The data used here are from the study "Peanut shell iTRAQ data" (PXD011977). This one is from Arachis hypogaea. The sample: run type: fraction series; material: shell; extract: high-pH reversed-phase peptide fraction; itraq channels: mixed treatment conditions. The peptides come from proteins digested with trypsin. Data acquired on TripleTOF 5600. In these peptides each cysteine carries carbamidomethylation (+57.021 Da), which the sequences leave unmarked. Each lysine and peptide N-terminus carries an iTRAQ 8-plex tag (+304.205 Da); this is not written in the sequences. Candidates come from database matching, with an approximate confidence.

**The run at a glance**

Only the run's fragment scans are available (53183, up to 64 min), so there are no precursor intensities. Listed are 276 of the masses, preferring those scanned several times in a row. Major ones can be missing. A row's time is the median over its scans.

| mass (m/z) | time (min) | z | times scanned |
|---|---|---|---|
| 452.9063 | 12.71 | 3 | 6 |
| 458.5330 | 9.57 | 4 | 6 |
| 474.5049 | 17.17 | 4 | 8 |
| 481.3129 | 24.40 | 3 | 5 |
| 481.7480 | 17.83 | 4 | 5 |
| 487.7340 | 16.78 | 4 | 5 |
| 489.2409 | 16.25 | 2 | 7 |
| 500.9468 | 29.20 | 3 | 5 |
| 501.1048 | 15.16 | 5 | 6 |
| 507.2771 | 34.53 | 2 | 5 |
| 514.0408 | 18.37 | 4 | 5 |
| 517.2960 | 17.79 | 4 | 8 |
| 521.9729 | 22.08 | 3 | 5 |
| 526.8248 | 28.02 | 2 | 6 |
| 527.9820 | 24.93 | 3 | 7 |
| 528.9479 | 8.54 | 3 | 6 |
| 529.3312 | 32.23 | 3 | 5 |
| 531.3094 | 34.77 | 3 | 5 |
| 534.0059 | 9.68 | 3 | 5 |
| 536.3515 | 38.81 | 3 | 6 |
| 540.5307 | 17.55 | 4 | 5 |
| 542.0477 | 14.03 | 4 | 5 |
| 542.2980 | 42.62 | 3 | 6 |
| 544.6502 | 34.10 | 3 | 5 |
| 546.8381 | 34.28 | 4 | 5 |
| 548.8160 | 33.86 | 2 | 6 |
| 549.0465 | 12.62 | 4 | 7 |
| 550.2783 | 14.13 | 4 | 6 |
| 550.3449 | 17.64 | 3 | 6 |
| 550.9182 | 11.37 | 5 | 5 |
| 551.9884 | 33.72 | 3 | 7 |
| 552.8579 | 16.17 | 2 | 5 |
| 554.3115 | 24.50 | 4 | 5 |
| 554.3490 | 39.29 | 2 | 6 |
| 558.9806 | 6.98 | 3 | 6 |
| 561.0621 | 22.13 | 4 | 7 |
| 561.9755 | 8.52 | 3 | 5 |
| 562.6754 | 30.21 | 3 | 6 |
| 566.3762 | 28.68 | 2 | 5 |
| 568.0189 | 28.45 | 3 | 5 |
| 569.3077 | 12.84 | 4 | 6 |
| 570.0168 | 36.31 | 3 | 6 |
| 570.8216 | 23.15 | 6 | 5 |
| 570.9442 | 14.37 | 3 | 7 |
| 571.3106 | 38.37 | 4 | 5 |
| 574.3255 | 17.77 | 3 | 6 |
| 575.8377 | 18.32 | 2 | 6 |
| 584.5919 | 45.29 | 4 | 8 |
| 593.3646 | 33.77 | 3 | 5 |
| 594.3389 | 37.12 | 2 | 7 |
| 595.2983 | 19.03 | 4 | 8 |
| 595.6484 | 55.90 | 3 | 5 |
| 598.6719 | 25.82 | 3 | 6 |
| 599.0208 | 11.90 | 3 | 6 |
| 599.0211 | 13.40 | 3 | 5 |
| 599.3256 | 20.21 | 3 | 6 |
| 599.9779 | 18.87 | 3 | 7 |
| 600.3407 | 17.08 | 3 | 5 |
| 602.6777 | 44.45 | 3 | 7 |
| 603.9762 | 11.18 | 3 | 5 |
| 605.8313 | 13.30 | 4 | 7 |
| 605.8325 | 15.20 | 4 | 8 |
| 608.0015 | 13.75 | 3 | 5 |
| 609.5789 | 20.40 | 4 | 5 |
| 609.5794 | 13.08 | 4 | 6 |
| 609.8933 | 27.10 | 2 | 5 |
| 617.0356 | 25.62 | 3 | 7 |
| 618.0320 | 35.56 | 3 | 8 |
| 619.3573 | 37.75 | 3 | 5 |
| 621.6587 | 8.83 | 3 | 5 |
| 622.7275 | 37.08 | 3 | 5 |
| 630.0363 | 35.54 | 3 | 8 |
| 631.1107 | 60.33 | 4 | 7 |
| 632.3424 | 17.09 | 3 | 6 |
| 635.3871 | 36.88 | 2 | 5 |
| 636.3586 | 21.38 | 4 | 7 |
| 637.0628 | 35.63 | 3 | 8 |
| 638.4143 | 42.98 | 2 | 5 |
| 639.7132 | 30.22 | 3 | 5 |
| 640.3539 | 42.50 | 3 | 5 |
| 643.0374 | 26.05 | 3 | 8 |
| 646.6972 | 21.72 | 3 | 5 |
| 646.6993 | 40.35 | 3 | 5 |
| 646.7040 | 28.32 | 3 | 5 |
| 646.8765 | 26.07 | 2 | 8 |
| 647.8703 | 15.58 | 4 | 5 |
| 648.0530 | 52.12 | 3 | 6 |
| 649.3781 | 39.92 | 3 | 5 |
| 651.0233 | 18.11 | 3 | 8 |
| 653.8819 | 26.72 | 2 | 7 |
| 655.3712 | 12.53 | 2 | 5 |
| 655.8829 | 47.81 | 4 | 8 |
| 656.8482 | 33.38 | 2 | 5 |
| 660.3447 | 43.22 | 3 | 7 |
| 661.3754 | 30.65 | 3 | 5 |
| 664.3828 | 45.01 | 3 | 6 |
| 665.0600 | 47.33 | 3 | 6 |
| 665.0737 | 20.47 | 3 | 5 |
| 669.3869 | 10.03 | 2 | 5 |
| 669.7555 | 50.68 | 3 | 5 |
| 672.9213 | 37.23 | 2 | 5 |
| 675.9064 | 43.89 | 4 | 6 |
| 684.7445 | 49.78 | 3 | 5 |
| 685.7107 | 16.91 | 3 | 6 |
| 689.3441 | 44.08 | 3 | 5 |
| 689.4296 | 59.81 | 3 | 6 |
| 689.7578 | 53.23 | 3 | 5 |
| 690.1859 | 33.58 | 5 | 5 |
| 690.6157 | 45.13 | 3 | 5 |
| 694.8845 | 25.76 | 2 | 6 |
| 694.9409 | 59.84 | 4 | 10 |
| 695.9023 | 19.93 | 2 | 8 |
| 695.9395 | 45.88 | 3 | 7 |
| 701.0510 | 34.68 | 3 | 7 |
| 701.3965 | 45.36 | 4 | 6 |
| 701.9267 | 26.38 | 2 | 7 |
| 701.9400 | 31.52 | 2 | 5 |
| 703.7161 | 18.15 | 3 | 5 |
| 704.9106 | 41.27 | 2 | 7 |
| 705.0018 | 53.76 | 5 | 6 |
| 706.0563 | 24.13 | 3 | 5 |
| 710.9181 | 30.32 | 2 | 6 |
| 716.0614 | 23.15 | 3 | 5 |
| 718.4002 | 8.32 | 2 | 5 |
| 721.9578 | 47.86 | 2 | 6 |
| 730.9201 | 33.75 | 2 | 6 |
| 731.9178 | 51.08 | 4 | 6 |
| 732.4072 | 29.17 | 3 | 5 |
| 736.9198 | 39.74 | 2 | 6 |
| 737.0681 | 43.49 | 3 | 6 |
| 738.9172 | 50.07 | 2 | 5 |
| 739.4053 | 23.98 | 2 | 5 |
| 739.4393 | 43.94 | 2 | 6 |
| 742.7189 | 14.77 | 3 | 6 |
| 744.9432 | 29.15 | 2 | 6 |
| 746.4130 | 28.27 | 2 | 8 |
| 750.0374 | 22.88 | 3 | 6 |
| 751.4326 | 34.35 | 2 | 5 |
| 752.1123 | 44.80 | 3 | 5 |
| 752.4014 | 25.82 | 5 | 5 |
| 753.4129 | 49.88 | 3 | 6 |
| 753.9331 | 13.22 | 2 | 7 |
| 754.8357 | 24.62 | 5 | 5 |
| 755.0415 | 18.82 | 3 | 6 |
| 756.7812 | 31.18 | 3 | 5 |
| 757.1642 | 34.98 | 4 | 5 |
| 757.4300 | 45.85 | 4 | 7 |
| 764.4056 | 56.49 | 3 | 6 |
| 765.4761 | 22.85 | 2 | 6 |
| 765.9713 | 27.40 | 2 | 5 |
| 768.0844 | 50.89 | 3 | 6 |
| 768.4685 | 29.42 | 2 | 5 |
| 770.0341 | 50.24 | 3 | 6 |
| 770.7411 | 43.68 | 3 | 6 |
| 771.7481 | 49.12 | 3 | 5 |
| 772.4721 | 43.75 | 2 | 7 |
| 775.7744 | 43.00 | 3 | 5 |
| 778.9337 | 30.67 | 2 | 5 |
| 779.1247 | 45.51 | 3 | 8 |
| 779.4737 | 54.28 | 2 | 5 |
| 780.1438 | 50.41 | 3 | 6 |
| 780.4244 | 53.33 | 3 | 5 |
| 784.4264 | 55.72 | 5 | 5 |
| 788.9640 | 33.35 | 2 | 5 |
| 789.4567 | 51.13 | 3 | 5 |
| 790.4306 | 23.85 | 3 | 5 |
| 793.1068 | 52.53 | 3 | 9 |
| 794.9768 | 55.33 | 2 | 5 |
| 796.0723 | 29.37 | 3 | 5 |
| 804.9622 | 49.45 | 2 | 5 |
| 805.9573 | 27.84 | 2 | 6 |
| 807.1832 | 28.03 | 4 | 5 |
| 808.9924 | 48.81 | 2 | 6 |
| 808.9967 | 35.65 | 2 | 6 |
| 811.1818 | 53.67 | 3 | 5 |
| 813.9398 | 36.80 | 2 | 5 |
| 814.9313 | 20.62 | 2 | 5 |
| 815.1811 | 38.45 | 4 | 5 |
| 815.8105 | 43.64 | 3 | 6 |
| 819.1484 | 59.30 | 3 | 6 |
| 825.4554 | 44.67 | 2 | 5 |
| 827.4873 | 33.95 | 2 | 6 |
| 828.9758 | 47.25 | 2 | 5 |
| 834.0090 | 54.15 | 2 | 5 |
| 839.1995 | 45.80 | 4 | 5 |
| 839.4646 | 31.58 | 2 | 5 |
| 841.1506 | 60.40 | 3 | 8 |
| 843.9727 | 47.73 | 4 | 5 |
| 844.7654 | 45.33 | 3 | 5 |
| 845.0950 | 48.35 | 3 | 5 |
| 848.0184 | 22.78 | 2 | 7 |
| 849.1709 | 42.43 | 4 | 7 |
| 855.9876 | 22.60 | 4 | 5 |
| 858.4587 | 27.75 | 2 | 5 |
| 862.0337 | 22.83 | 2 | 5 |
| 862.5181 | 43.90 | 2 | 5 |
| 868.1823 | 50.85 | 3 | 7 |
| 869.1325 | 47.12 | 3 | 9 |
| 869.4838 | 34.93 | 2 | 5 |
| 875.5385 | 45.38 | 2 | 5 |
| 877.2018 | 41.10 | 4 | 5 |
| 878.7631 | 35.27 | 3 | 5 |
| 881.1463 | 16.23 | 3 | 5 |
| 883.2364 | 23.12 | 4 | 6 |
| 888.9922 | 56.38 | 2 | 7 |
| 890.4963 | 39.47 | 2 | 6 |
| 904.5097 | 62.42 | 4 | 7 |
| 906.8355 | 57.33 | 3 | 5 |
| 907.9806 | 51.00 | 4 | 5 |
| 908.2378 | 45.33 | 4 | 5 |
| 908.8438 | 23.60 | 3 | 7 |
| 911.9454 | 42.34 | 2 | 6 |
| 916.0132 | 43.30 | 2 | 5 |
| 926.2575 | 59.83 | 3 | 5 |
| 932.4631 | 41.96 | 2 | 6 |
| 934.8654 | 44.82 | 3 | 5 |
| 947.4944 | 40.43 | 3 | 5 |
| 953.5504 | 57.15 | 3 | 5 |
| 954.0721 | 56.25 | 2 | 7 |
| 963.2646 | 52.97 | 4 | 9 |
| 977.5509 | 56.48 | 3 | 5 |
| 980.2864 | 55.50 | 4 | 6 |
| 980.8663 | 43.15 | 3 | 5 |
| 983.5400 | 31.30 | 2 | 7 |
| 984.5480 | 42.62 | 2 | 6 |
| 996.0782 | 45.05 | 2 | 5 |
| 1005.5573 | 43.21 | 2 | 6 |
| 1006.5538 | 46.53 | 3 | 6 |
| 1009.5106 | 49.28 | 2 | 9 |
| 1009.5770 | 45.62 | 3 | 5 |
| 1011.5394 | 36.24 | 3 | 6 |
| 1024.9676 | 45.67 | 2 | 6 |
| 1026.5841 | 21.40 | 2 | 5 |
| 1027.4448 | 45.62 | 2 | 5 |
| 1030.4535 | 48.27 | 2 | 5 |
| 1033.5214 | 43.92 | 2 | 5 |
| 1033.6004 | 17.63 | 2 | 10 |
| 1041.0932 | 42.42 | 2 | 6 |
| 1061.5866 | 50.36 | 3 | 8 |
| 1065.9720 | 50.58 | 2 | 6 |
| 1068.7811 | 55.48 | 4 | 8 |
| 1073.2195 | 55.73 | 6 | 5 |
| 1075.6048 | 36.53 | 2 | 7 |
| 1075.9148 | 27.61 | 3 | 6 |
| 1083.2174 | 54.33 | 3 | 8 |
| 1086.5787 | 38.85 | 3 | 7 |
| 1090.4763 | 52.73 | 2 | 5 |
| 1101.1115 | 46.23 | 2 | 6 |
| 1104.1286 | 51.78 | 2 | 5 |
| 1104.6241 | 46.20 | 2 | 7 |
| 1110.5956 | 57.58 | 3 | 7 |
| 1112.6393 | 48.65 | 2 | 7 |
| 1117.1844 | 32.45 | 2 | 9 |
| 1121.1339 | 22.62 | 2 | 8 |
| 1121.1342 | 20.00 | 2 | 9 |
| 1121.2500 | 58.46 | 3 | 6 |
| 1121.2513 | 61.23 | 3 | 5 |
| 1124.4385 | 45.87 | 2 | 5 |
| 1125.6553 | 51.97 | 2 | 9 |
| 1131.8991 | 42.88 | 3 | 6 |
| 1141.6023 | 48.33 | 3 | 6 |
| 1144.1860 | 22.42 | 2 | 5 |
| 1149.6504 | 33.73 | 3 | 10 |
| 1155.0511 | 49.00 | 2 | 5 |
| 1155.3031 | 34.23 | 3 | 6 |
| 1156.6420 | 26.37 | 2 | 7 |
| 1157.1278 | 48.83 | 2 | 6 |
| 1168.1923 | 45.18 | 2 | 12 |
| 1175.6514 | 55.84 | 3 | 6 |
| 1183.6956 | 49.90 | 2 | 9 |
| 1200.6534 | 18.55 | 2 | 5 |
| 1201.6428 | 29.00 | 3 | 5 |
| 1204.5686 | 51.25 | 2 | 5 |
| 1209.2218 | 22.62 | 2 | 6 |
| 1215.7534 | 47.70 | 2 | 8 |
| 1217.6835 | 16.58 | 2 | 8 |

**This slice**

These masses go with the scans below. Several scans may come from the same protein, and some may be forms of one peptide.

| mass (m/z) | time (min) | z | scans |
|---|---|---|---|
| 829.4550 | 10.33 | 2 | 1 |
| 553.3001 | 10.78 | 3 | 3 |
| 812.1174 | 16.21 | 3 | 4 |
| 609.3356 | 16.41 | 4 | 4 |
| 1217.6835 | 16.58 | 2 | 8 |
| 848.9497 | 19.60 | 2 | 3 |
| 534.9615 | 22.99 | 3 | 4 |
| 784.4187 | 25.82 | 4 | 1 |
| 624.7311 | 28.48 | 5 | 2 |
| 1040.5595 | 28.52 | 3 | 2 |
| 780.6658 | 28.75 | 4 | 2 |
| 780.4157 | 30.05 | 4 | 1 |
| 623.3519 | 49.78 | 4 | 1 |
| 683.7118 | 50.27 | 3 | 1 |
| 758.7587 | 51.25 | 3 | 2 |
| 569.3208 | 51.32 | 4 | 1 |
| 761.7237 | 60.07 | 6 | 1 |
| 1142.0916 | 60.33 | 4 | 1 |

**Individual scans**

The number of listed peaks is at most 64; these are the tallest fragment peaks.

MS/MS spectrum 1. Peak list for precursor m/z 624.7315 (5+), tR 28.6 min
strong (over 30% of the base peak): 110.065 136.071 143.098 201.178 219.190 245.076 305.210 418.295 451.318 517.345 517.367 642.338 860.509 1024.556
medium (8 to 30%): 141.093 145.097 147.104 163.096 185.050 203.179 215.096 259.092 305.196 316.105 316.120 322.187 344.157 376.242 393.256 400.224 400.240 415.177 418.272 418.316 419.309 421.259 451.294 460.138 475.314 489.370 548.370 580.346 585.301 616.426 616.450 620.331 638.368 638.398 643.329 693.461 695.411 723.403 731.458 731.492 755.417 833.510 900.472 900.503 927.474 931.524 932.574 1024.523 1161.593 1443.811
ID: LVVDEAVN[Deamidated]DDNSVVALHPDTMEK
Confidence: very low, 35%
Close rivals: LVVDEAVNDDN[Deamidated]SVVALHPDTMEK - very low, 25%; LVVDEAVNDDNSVVALHPDTMEK with an M+1 precursor - very low, 25%
Deamidation and a 13C precursor both add about 1 Da.
Protein: Cell division cycle protein 48 (Ahy_A06g028577, A0A445CRD7)
Matched peaks (best match): 451.318: y1; 927.474: y5; 1024.523: y6; 1161.593: y7; 418.295: b1; 517.367: b2; 616.426: b3; 731.458: b4; 860.509: b5; 931.524: b6; 489.370: a2; 322.187: ALH internal; 305.210: cleaved tag

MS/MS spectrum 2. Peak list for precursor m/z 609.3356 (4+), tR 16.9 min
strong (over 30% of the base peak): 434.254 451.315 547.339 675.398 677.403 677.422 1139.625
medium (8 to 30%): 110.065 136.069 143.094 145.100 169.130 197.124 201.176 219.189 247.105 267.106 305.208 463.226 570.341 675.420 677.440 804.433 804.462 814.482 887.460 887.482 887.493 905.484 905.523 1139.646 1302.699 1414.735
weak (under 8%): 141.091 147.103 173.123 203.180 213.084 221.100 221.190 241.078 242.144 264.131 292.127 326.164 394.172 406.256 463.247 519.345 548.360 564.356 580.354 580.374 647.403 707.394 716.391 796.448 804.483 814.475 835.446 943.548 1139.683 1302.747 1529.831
ID: ELQETVQYPVEHPEK
Confidence: very high, 99%
Close rivals: none close
Protein: Cell division cycle protein 48 (Ahy_A06g028577, A0A445CRD7)
Matched peaks: 451.315: y1; 580.354: y2; 677.422: y3; 814.475: y4; 1139.646: y7; 1302.699: y8; 1529.831: y10; 434.254: b1; 547.339: b2; 675.398: b3; 804.433: b4; 905.484: b5; 796.448: y4-H2O; 463.247: y5-H2O++; 887.482: b5-H2O; 406.256: a1; 519.345: a2; 647.403: a3; 267.106: EH internal; 292.127: QY internal

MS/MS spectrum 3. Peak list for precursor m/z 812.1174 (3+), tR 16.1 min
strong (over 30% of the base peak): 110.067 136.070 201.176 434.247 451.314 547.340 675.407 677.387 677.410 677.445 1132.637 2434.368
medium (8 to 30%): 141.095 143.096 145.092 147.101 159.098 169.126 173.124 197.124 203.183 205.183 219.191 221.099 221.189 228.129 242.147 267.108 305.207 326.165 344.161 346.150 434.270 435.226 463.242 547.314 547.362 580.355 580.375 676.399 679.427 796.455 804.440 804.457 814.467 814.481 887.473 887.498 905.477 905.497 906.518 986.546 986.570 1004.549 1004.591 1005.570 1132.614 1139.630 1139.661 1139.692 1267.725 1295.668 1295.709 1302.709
The same neutral mass as scan 2, at another charge. Recurring here: that scan's b4, b5, y1, y2, y3, y4, y7 and y8.
ID: ELQETVQYPVEHPEK
Confidence: very high, 99%
Close rivals: none close
Protein: Cell division cycle protein 48 (Ahy_A06g028577, A0A445CRD7)
Matched peaks: 451.314: y1; 580.355: y2; 677.410: y3; 814.467: y4; 1139.630: y7; 1302.709: y8; 434.247: b1; 547.340: b2; 675.407: b3; 804.440: b4; 905.497: b5; 1004.549: b6; 1132.614: b7; 1295.668: b8; 796.455: y4-H2O; 887.473: b5-H2O; 986.546: b6-H2O

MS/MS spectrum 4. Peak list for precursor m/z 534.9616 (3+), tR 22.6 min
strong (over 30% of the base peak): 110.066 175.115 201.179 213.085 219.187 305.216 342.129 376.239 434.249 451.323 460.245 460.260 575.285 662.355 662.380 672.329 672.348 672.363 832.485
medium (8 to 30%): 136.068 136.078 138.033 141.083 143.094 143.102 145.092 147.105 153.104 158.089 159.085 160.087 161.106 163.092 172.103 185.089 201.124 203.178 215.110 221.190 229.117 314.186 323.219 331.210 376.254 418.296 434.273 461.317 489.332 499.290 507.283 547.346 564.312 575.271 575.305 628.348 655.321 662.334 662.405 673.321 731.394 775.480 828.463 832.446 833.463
ID: EIDIGVPDEVGR
Confidence: very high, 99%
Close rivals: none close
Protein: Cell division cycle protein 48 (Ahy_A06g028577, A0A445CRD7)
Matched peaks: 331.210: y3; 460.245: y4; 575.285: y5; 672.329: y6; 434.249: b1; 547.346: b2; 662.355: b3; 832.485: b5; 158.089: y1-NH3; 215.110: y2-NH3; 314.186: y3-NH3; 342.129: PDE internal

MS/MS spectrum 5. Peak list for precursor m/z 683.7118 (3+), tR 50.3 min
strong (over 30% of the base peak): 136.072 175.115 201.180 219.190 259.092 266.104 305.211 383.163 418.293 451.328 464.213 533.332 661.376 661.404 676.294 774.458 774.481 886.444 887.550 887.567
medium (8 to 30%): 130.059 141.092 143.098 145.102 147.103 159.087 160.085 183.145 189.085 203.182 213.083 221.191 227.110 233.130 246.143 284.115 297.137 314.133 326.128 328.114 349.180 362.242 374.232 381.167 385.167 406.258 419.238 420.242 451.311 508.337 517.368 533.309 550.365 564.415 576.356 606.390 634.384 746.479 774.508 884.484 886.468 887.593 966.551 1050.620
ID: LDQLIYIPLPDDSSR
Confidence: very high, 99%
Close rivals: none close
Protein: a variant or close relative of Cell division cycle protein 48 (Ahy_A06g028577, A0A445CRD7)
Matched peaks: 349.180: y3; 464.213: y4; 676.294: y6; 418.293: b1; 533.332: b2; 661.376: b3; 774.458: b4; 887.550: b5; 1050.620: b6; 305.211: cleaved tag

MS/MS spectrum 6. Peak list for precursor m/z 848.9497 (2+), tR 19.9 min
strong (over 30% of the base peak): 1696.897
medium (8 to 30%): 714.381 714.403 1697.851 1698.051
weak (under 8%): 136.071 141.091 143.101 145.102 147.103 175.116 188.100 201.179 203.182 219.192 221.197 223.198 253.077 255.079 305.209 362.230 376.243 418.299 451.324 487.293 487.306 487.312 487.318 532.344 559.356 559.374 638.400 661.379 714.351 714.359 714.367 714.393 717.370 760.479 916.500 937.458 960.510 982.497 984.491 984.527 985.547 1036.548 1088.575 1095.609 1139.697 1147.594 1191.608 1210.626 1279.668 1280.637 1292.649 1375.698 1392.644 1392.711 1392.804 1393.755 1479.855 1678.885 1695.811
ID: LNEVGYDDVGGVR
Confidence: high, 90%
Close rivals: none close
Protein: a variant or close relative of Cell division cycle protein 48 (Ahy_A06g028577, A0A445CRD7)
Matched peaks: 175.116: y1; 487.293: y5; 418.299: b1; 532.344: b2; 661.379: b3; 1292.649: b9-NH3; 305.209: cleaved tag

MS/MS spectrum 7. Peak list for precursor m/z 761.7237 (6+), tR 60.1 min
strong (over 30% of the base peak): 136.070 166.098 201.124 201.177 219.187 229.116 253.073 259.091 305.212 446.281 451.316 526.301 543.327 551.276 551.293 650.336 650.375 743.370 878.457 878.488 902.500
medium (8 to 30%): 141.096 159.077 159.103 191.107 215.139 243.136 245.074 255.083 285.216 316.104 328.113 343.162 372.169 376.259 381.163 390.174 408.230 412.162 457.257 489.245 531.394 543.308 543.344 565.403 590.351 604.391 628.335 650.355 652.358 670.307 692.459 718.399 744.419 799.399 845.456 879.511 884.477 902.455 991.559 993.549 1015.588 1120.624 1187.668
ID: MDVIDLEDETIDAEILNSMAVTNEHFQTALGTSNPSALR
Confidence: low, 60%
Close rivals: another sequence or form - low, 40%
Protein: a variant or close relative of Cell division cycle protein 48 (Ahy_A06g028577, A0A445CRD7), if the peptide is right
Matched peaks: 543.327: y5; 845.456: y8; 902.455: y9; 551.276: b2; 650.355: b3; 878.457: b5; 991.559: b6; 526.301: y5-NH3; 305.212: cleaved tag

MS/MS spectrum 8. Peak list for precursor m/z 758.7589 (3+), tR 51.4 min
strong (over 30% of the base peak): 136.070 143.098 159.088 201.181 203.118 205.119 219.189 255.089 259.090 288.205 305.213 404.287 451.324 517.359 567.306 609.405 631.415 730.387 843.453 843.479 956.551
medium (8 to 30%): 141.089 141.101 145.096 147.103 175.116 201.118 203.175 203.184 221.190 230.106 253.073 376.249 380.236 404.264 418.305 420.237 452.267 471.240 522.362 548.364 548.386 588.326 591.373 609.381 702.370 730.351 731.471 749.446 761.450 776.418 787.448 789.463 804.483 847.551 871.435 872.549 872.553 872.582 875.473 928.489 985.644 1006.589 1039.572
ID: VLNQLLTEMDGM[Oxidation]SAK
Confidence: high, 90%
Close rivals: VLNQLLTEM[Oxidation]DGMSAK - very low, 10%
These differ only in where the modification sits.
Protein: Cell division cycle protein 48 (Ahy_A06g028577, A0A445CRD7)
Matched peaks (best match): 451.324: y1; 522.362: y2; 609.381: y3; 928.489: y6; 404.287: b1; 517.359: b2; 631.415: b3; 872.553: b5; 985.644: b6; 591.373: y3-H2O; 305.213: cleaved tag

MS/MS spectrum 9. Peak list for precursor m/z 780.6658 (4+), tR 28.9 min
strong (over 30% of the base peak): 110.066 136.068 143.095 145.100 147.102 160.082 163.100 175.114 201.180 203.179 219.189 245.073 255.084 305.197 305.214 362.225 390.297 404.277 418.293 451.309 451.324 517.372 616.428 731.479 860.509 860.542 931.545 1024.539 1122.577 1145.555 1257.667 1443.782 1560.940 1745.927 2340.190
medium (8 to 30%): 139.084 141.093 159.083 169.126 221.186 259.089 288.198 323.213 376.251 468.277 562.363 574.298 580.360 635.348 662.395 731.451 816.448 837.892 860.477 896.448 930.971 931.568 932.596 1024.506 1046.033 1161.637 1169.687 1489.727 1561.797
ID: LVVDEAVNDDN[Deamidated]SVVALHPDTMEK
Confidence: moderate, 75%
Close rivals: LVVDEAVN[Deamidated]DDNSVVALHPDTMEK - very low, 10%; LVVDEAVNDDNSVVALHPDTMEK with an M+1 precursor - very low, 5%; another sequence or form - very low, 10%
Protein: Cell division cycle protein 48 (Ahy_A06g028577, A0A445CRD7)
Matched peaks (best match): 451.324: y1; 580.360: y2; 1024.539: y6; 1745.927: y13; 930.971: y14++; 418.293: b1; 517.372: b2; 616.428: b3; 731.451: b4; 860.509: b5; 931.545: b6; 1489.727: b11; 1257.667: y8-NH3; 390.297: a1; 305.214: cleaved tag

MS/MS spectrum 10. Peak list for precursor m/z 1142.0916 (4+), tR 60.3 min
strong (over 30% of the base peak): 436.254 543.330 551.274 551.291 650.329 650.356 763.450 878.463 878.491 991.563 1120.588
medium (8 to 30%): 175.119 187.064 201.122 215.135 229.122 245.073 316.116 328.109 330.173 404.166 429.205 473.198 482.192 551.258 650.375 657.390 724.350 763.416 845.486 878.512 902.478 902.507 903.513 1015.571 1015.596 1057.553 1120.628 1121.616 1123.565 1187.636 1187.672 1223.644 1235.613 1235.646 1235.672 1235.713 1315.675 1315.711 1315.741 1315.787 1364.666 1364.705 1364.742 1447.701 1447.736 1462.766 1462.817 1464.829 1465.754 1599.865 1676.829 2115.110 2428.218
ID: MDVIDLEDETIDAEILNSMAVTNEHFQTALGTSNPSALR
Confidence: high, 90%
Close rivals: none close
Protein: a variant or close relative of Cell division cycle protein 48 (Ahy_A06g028577, A0A445CRD7)
Matched peaks: 175.119: y1; 543.330: y5; 902.478: y9; 1015.571: y10; 1187.636: y12; 1315.711: y13; 1462.766: y14; 1599.865: y15; 1057.553: y20++; 436.254: b1; 551.274: b2; 650.356: b3; 763.450: b4; 878.463: b5; 991.563: b6; 1120.588: b7; 1235.613: b8; 1364.666: b9; 2428.218: y23-H2O; 1447.701: b10-H2O; 316.116: DAE internal

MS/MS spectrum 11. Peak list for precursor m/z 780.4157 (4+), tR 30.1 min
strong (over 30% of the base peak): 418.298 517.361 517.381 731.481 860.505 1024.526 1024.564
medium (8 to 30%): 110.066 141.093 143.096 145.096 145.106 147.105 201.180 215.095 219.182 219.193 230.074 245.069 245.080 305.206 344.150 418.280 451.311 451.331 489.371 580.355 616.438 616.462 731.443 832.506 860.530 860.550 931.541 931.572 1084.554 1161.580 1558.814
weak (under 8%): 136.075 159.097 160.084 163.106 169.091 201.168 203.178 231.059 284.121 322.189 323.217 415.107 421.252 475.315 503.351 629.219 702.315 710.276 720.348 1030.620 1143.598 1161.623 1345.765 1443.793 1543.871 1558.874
ID: LVVDEAVNDDNSVVALHPDTMEK
Confidence: very high, 99%
Close rivals: none close
Protein: Cell division cycle protein 48 (Ahy_A06g028577, A0A445CRD7)
Matched peaks: 451.311: y1; 580.355: y2; 1024.526: y6; 1161.580: y7; 1543.871: y11; 418.298: b1; 517.361: b2; 616.438: b3; 860.505: b5; 931.541: b6; 1030.620: b7; 1143.598: y7-H2O; 489.371: a2; 832.506: a5; 322.189: ALH internal

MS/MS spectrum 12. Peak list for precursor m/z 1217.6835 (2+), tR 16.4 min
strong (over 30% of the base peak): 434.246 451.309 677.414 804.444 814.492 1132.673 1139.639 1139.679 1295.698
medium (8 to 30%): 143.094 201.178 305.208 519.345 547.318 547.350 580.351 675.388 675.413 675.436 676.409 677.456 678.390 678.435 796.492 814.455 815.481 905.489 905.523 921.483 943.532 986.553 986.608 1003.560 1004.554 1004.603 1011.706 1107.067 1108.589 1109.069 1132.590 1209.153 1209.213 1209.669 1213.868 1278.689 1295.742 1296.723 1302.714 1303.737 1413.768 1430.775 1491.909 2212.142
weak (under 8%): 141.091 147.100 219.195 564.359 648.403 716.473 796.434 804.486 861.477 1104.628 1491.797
The same neutral mass as scan 3, at another charge and at about the same time. The peaks in common include scan 3's b2, b4, b5, b6, y2, y3, y7 and y8.
ID: ELQETVQYPVEHPEK
Confidence: very high, 99%
Close rivals: none close
Protein: Cell division cycle protein 48 (Ahy_A06g028577, A0A445CRD7)
Matched peaks: 580.351: y2; 677.414: y3; 943.532: y5; 1139.639: y7; 1302.714: y8; 1430.775: y9; 547.350: b2; 675.388: b3; 804.444: b4; 905.489: b5; 1004.554: b6; 1295.698: b8; 1491.797: b10; 986.553: b6-H2O; 519.345: a2; 1209.153: p-NH3++

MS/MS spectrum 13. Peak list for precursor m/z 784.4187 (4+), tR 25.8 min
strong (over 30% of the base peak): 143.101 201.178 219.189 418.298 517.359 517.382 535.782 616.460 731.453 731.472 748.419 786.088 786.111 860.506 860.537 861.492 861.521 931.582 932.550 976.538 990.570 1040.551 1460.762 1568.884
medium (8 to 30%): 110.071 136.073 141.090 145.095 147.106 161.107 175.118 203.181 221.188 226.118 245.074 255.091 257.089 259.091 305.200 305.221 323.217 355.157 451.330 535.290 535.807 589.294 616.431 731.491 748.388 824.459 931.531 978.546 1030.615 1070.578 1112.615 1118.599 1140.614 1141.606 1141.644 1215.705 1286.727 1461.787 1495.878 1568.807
Compared with scan 11, the neutral mass is about 16.01 Da heavier. Recurring here: scan 11's b1, b2, b3, b5, b6 and b7.
ID: LVVDEAVNDDNSVVALHPDTM[Oxidation]EK
Confidence: high, 90%
Close rivals: none close
Protein: Cell division cycle protein 48 (Ahy_A06g028577, A0A445CRD7)
Matched peaks: 589.294: y7++; 1460.762: y10; 418.298: b1; 517.359: b2; 616.431: b3; 731.453: b4; 860.506: b5; 931.531: b6; 1030.615: b7; 110.071: imm(H)

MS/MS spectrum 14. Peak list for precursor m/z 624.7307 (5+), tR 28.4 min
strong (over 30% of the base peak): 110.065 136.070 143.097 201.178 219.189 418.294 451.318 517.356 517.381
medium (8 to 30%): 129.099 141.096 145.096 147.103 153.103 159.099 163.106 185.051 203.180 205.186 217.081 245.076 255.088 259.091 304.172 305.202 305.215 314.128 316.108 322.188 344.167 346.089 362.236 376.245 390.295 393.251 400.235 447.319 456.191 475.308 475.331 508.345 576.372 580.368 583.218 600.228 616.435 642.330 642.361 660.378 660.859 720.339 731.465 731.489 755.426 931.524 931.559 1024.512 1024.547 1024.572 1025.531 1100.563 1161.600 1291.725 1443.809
ID: LVVDEAVN[Deamidated]DDNSVVALHPDTMEK
Confidence: very low, 35%
Close rivals: LVVDEAVNDDN[Deamidated]SVVALHPDTMEK - very low, 30%; LVVDEAVNDDNSVVALHPDTMEK with an M+1 precursor - very low, 25%
Deamidation and a 13C precursor both add about 1 Da.
Protein: Cell division cycle protein 48 (Ahy_A06g028577, A0A445CRD7)
Matched peaks (best match): 451.318: y1; 580.368: y2; 1024.512: y6; 1161.600: y7; 418.294: b1; 517.356: b2; 616.435: b3; 731.465: b4; 931.524: b6; 390.295: a1; 322.188: ALH internal; 346.089: N[Deamidated]DD internal; 305.215: cleaved tag

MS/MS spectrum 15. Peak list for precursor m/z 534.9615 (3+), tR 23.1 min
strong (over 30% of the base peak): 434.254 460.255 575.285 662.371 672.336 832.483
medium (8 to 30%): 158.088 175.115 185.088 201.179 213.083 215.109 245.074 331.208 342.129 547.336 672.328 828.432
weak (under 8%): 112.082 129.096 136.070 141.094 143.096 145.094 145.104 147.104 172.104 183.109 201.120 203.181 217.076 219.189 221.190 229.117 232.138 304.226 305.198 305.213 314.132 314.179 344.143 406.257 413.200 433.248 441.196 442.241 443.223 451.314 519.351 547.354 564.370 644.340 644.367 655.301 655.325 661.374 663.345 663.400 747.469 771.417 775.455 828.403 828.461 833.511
The same precursor as scan 4. Shared peaks include scan 4's b1, b2, b3, b5, y3, y4, y5 and y6.
ID: EIDIGVPDEVGR
Confidence: very high, 99%
Close rivals: none close
Protein: Cell division cycle protein 48 (Ahy_A06g028577, A0A445CRD7)
Matched peaks: 232.138: y2; 331.208: y3; 460.255: y4; 575.285: y5; 672.328: y6; 771.417: y7; 828.432: y8; 434.254: b1; 547.336: b2; 662.371: b3; 775.455: b4; 832.483: b5; 314.179: y3-NH3; 442.241: y4-H2O; 443.223: y4-NH3; 655.301: y6-NH3; 644.367: b3-H2O; 406.257: a1; 519.351: a2; 342.129: PDE internal; 305.213: cleaved tag

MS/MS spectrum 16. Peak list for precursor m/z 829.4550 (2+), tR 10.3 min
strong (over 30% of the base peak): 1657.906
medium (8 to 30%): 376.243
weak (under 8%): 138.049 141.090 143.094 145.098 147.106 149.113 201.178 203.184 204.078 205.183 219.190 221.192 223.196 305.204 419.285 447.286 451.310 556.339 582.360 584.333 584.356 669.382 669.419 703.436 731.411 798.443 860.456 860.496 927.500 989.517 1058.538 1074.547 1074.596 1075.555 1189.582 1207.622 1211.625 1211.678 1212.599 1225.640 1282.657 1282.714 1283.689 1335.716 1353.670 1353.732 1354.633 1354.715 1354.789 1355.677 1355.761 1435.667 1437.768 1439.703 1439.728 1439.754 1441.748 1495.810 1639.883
ID: AAHFEESMK
Confidence: very high, 99%
Close rivals: none close
Protein: Cell division cycle protein 48 (Ahy_A06g028577, A0A445CRD7)
Matched peaks: 451.310: y1; 582.360: y2; 669.382: y3; 798.443: y4; 1074.547: y6; 1211.625: y7; 1282.657: y8; 376.243: b1; 447.286: b2; 584.356: b3; 731.411: b4; 860.456: b5; 989.517: b6; 1058.538: b7-H2O; 1189.582: b8-H2O; 419.285: a2; 1075.555: y6 iso1

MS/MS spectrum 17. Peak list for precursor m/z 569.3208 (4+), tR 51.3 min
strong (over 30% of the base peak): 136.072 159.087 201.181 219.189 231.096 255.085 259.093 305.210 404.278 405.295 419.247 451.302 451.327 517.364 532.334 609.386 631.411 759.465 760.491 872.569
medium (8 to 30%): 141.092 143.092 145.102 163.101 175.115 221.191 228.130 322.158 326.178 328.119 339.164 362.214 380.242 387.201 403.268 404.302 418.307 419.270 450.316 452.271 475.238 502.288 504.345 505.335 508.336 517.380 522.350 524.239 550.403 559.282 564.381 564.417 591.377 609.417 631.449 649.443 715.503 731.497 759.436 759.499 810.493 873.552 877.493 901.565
The same neutral mass as scan 8, in a different charge state and at about the same time. The peaks in common include scan 8's b1, b2, b3, y1, y2 and y3.
ID: VLNQLLTEMDGM[Oxidation]SAK
Confidence: low, 50%
Close rivals: VLNQLLTEM[Oxidation]DGMSAK - low, 45%
These differ only in where the modification sits.
Protein: Cell division cycle protein 48 (Ahy_A06g028577, A0A445CRD7)
Matched peaks (best match): 451.327: y1; 522.350: y2; 609.386: y3; 404.278: b1; 517.364: b2; 631.411: b3; 759.465: b4; 504.345: y2-H2O; 505.335: y2-NH3; 591.377: y3-H2O; 305.210: cleaved tag

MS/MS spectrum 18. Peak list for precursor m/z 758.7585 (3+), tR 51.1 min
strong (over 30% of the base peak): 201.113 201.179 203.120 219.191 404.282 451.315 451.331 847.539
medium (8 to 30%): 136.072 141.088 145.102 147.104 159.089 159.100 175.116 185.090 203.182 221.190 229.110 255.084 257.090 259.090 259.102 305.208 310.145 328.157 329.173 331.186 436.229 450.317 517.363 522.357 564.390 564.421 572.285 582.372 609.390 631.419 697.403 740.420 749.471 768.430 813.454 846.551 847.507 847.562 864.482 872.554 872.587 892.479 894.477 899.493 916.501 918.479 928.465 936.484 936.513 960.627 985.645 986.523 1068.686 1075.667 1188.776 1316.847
The same precursor as scan 8 and at about the same time. The peaks in common include that scan's b1, b2, b3, b5, b6, y1, y2 and y3.
ID: VLNQLLTEMDGM[Oxidation]SAK
Confidence: high, 90%
Close rivals: VLNQLLTEM[Oxidation]DGMSAK - very low, 10%
These differ only in where the modification sits.
Protein: Cell division cycle protein 48 (Ahy_A06g028577, A0A445CRD7)
Matched peaks (best match): 451.315: y1; 522.357: y2; 609.390: y3; 813.454: y5; 928.465: y6; 404.282: b1; 517.363: b2; 631.419: b3; 872.554: b5; 985.645: b6; 864.482: y6-CH4SO; 1068.686: b7-H2O

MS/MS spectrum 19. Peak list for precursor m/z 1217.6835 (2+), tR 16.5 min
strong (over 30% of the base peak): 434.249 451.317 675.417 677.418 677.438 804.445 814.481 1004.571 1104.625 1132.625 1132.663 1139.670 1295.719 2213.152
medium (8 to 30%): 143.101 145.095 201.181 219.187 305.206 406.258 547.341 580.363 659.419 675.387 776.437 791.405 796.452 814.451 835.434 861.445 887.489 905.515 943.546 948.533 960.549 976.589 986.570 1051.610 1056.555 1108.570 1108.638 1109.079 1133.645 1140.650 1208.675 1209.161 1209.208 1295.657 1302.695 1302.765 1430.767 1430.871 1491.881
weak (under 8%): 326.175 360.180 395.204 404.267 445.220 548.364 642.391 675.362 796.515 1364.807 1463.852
The same precursor as scan 12 and at about the same time. Shared peaks include scan 12's b2, b3, b4, b6, y2, y3, y8 and y9.
ID: ELQETVQYPVEHPEK
Confidence: very high, 99%
Close rivals: none close
Protein: Cell division cycle protein 48 (Ahy_A06g028577, A0A445CRD7)
Matched peaks: 451.317: y1; 580.363: y2; 677.418: y3; 814.481: y4; 1302.695: y8; 1430.767: y9; 434.249: b1; 547.341: b2; 675.387: b3; 804.445: b4; 1004.571: b6; 1132.625: b7; 1295.657: b8; 796.452: y4-H2O; 887.489: b5-H2O; 406.258: a1; 1104.625: a7; 1208.675: p-H2O++; 1209.161: p-NH3++; 326.175: PVE internal

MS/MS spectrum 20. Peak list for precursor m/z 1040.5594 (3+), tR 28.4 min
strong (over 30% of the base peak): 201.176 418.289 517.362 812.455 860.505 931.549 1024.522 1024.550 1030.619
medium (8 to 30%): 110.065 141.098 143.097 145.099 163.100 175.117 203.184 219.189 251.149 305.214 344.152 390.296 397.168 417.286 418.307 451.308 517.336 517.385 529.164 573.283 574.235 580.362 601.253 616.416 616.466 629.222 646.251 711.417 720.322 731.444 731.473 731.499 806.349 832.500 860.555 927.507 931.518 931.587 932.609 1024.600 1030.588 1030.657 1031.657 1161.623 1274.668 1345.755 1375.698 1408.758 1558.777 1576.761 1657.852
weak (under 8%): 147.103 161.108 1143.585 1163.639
Compared with scan 11, the neutral mass is about 1.02 Da heavier. Shared peaks include scan 11's b1, b2, b5, b6, b7, y2 and y6.
ID: LVVDEAVN[Deamidated]DDNSVVALHPDTMEK
Confidence: moderate, 70%
Close rivals: LVVDEAVNDDN[Deamidated]SVVALHPDTMEK - very low, 10%; LVVDEAVNDDNSVVALHPDTMEK with an M+1 precursor - very low, 10%
Protein: Cell division cycle protein 48 (Ahy_A06g028577, A0A445CRD7)
Matched peaks (best match): 580.362: y2; 812.455: y4; 1024.522: y6; 1274.668: y8; 418.289: b1; 517.362: b2; 731.473: b4; 860.505: b5; 931.549: b6; 1030.619: b7; 1375.698: b10; 1576.761: b12; 1143.585: y7-H2O; 1558.777: b12-H2O; 1657.852: b13-H2O; 390.296: a1; 305.214: cleaved tag

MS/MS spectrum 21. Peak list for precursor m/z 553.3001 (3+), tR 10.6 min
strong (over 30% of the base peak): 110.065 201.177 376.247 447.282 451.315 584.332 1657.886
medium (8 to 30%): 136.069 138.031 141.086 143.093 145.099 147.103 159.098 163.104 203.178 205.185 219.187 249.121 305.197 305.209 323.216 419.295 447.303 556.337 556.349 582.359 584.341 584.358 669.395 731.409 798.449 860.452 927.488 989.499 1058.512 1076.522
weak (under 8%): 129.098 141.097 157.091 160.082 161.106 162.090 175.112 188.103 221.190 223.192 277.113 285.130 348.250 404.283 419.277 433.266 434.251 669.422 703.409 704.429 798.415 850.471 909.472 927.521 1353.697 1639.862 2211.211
The same neutral mass as scan 16, in a different charge state and at about the same time. The peaks in common include scan 16's b2, b3, b4, b5, b6, y1, y2 and y3.
ID: AAHFEESMK
Confidence: very high, 99%
Close rivals: none close
Protein: Cell division cycle protein 48 (Ahy_A06g028577, A0A445CRD7)
Matched peaks: 451.315: y1; 582.359: y2; 669.395: y3; 798.415: y4; 927.488: y5; 376.247: b1; 447.282: b2; 584.341: b3; 731.409: b4; 860.452: b5; 989.499: b6; 1076.522: b7; 909.472: y5-H2O; 1058.512: b7-H2O; 348.250: a1; 419.295: a2; 556.349: a3; 285.130: HF internal; 305.209: cleaved tag

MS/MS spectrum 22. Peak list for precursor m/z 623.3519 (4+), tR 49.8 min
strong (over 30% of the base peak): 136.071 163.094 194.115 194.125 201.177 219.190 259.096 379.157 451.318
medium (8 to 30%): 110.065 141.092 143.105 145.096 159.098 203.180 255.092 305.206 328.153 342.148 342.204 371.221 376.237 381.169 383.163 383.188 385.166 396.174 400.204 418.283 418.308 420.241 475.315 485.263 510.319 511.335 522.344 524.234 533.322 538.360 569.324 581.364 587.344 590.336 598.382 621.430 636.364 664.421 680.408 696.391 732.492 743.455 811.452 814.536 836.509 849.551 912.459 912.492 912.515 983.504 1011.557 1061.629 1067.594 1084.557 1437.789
ID: LYDTDATVLSALSNTGIK
Confidence: high, 90%
Close rivals: none close
Protein: glucan endo-1,3-beta-D-glucosidase (Ahy_B07g088714, A0A444YF73)
Matched peaks: 451.318: y1; 621.430: y3; 836.509: y5; 581.364: b2; 696.391: b3; 912.459: b5; 983.504: b6; 1084.557: b7

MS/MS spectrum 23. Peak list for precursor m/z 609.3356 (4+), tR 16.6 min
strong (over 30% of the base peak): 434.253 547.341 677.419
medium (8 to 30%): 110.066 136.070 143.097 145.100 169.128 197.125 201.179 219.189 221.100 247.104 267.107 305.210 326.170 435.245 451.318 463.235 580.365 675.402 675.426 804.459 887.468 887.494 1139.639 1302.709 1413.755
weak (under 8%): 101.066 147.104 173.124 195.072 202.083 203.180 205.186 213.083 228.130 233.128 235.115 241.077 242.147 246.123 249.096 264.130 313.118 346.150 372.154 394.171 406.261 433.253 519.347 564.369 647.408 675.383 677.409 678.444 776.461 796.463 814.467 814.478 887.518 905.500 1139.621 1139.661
Same precursor as scan 2 and at about the same time. The peaks in common include scan 2's b3, b5, y1, y2, y3, y4, y7 and y8.
ID: ELQETVQYPVEHPEK
Confidence: very high, 99%
Close rivals: none close
Protein: Cell division cycle protein 48 (Ahy_A06g028577, A0A445CRD7)
Matched peaks: 451.318: y1; 580.365: y2; 677.409: y3; 814.467: y4; 1139.639: y7; 1302.709: y8; 434.253: b1; 547.341: b2; 675.402: b3; 905.500: b5; 796.463: y4-H2O; 1413.755: y9-NH3; 887.468: b5-H2O; 406.261: a1; 519.347: a2; 647.408: a3; 267.107: EH internal; 326.170: PVE internal; 463.235: PVEH internal

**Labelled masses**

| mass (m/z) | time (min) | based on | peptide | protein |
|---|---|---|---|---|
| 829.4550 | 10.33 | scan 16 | AAHFEESMK | Cell division cycle protein 48 (A0A445CRD7) |
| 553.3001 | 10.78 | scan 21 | AAHFEESMK | Cell division cycle protein 48 (A0A445CRD7) |
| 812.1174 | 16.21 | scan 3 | ELQETVQYPVEHPEK | Cell division cycle protein 48 (A0A445CRD7) |
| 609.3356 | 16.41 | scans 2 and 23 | ELQETVQYPVEHPEK | Cell division cycle protein 48 (A0A445CRD7) |
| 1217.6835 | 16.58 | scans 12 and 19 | ELQETVQYPVEHPEK | Cell division cycle protein 48 (A0A445CRD7) |
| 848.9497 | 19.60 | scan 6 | LNEVGYDDVGGVR | a variant or close relative of Cell division cycle protein 48 (A0A445CRD7) |
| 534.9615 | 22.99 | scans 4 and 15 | EIDIGVPDEVGR | Cell division cycle protein 48 (A0A445CRD7) |
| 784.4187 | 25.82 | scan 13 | LVVDEAVNDDNSVVALHPDTM[Oxidation]EK | Cell division cycle protein 48 (A0A445CRD7) |
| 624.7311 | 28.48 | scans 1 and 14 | LVVDEAVN[Deamidated]DDNSVVALHPDTMEK (uncertain) | Cell division cycle protein 48 (A0A445CRD7) |
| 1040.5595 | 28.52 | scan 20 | LVVDEAVN[Deamidated]DDNSVVALHPDTMEK (modification uncertain) | Cell division cycle protein 48 (A0A445CRD7) |
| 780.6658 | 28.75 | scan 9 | LVVDEAVNDDN[Deamidated]SVVALHPDTMEK (modification uncertain) | Cell division cycle protein 48 (A0A445CRD7) |
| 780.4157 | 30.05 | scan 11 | LVVDEAVNDDNSVVALHPDTMEK | Cell division cycle protein 48 (A0A445CRD7) |
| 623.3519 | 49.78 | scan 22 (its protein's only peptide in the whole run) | LYDTDATVLSALSNTGIK | glucan endo-1,3-beta-D-glucosidase (A0A444YF73) (rests on one peptide) |
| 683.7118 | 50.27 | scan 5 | LDQLIYIPLPDDSSR | a variant or close relative of Cell division cycle protein 48 (A0A445CRD7) |
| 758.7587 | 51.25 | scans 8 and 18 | VLNQLLTEMDGM[Oxidation]SAK (site uncertain) | Cell division cycle protein 48 (A0A445CRD7) |
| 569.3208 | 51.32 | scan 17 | VLNQLLTEMDGM[Oxidation]SAK (site uncertain) | Cell division cycle protein 48 (A0A445CRD7) |
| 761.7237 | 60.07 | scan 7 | MDVIDLEDETIDAEILNSMAVTNEHFQTALGTSNPSALR (uncertain) | a variant or close relative of Cell division cycle protein 48 (A0A445CRD7), if the peptide is right |
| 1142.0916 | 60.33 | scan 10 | MDVIDLEDETIDAEILNSMAVTNEHFQTALGTSNPSALR | a variant or close relative of Cell division cycle protein 48 (A0A445CRD7) |

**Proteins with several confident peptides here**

- Scans 1, 2, 3, 4, 5, 6, 8, 9, 10, 11, 12, 13, 14, 15, 16, 17, 18, 19, 20, 21 and 23: 8 peptides of Cell division cycle protein 48 (Ahy_A06g028577, A0A445CRD7) or of its close relatives. Scan 7 may belong here too.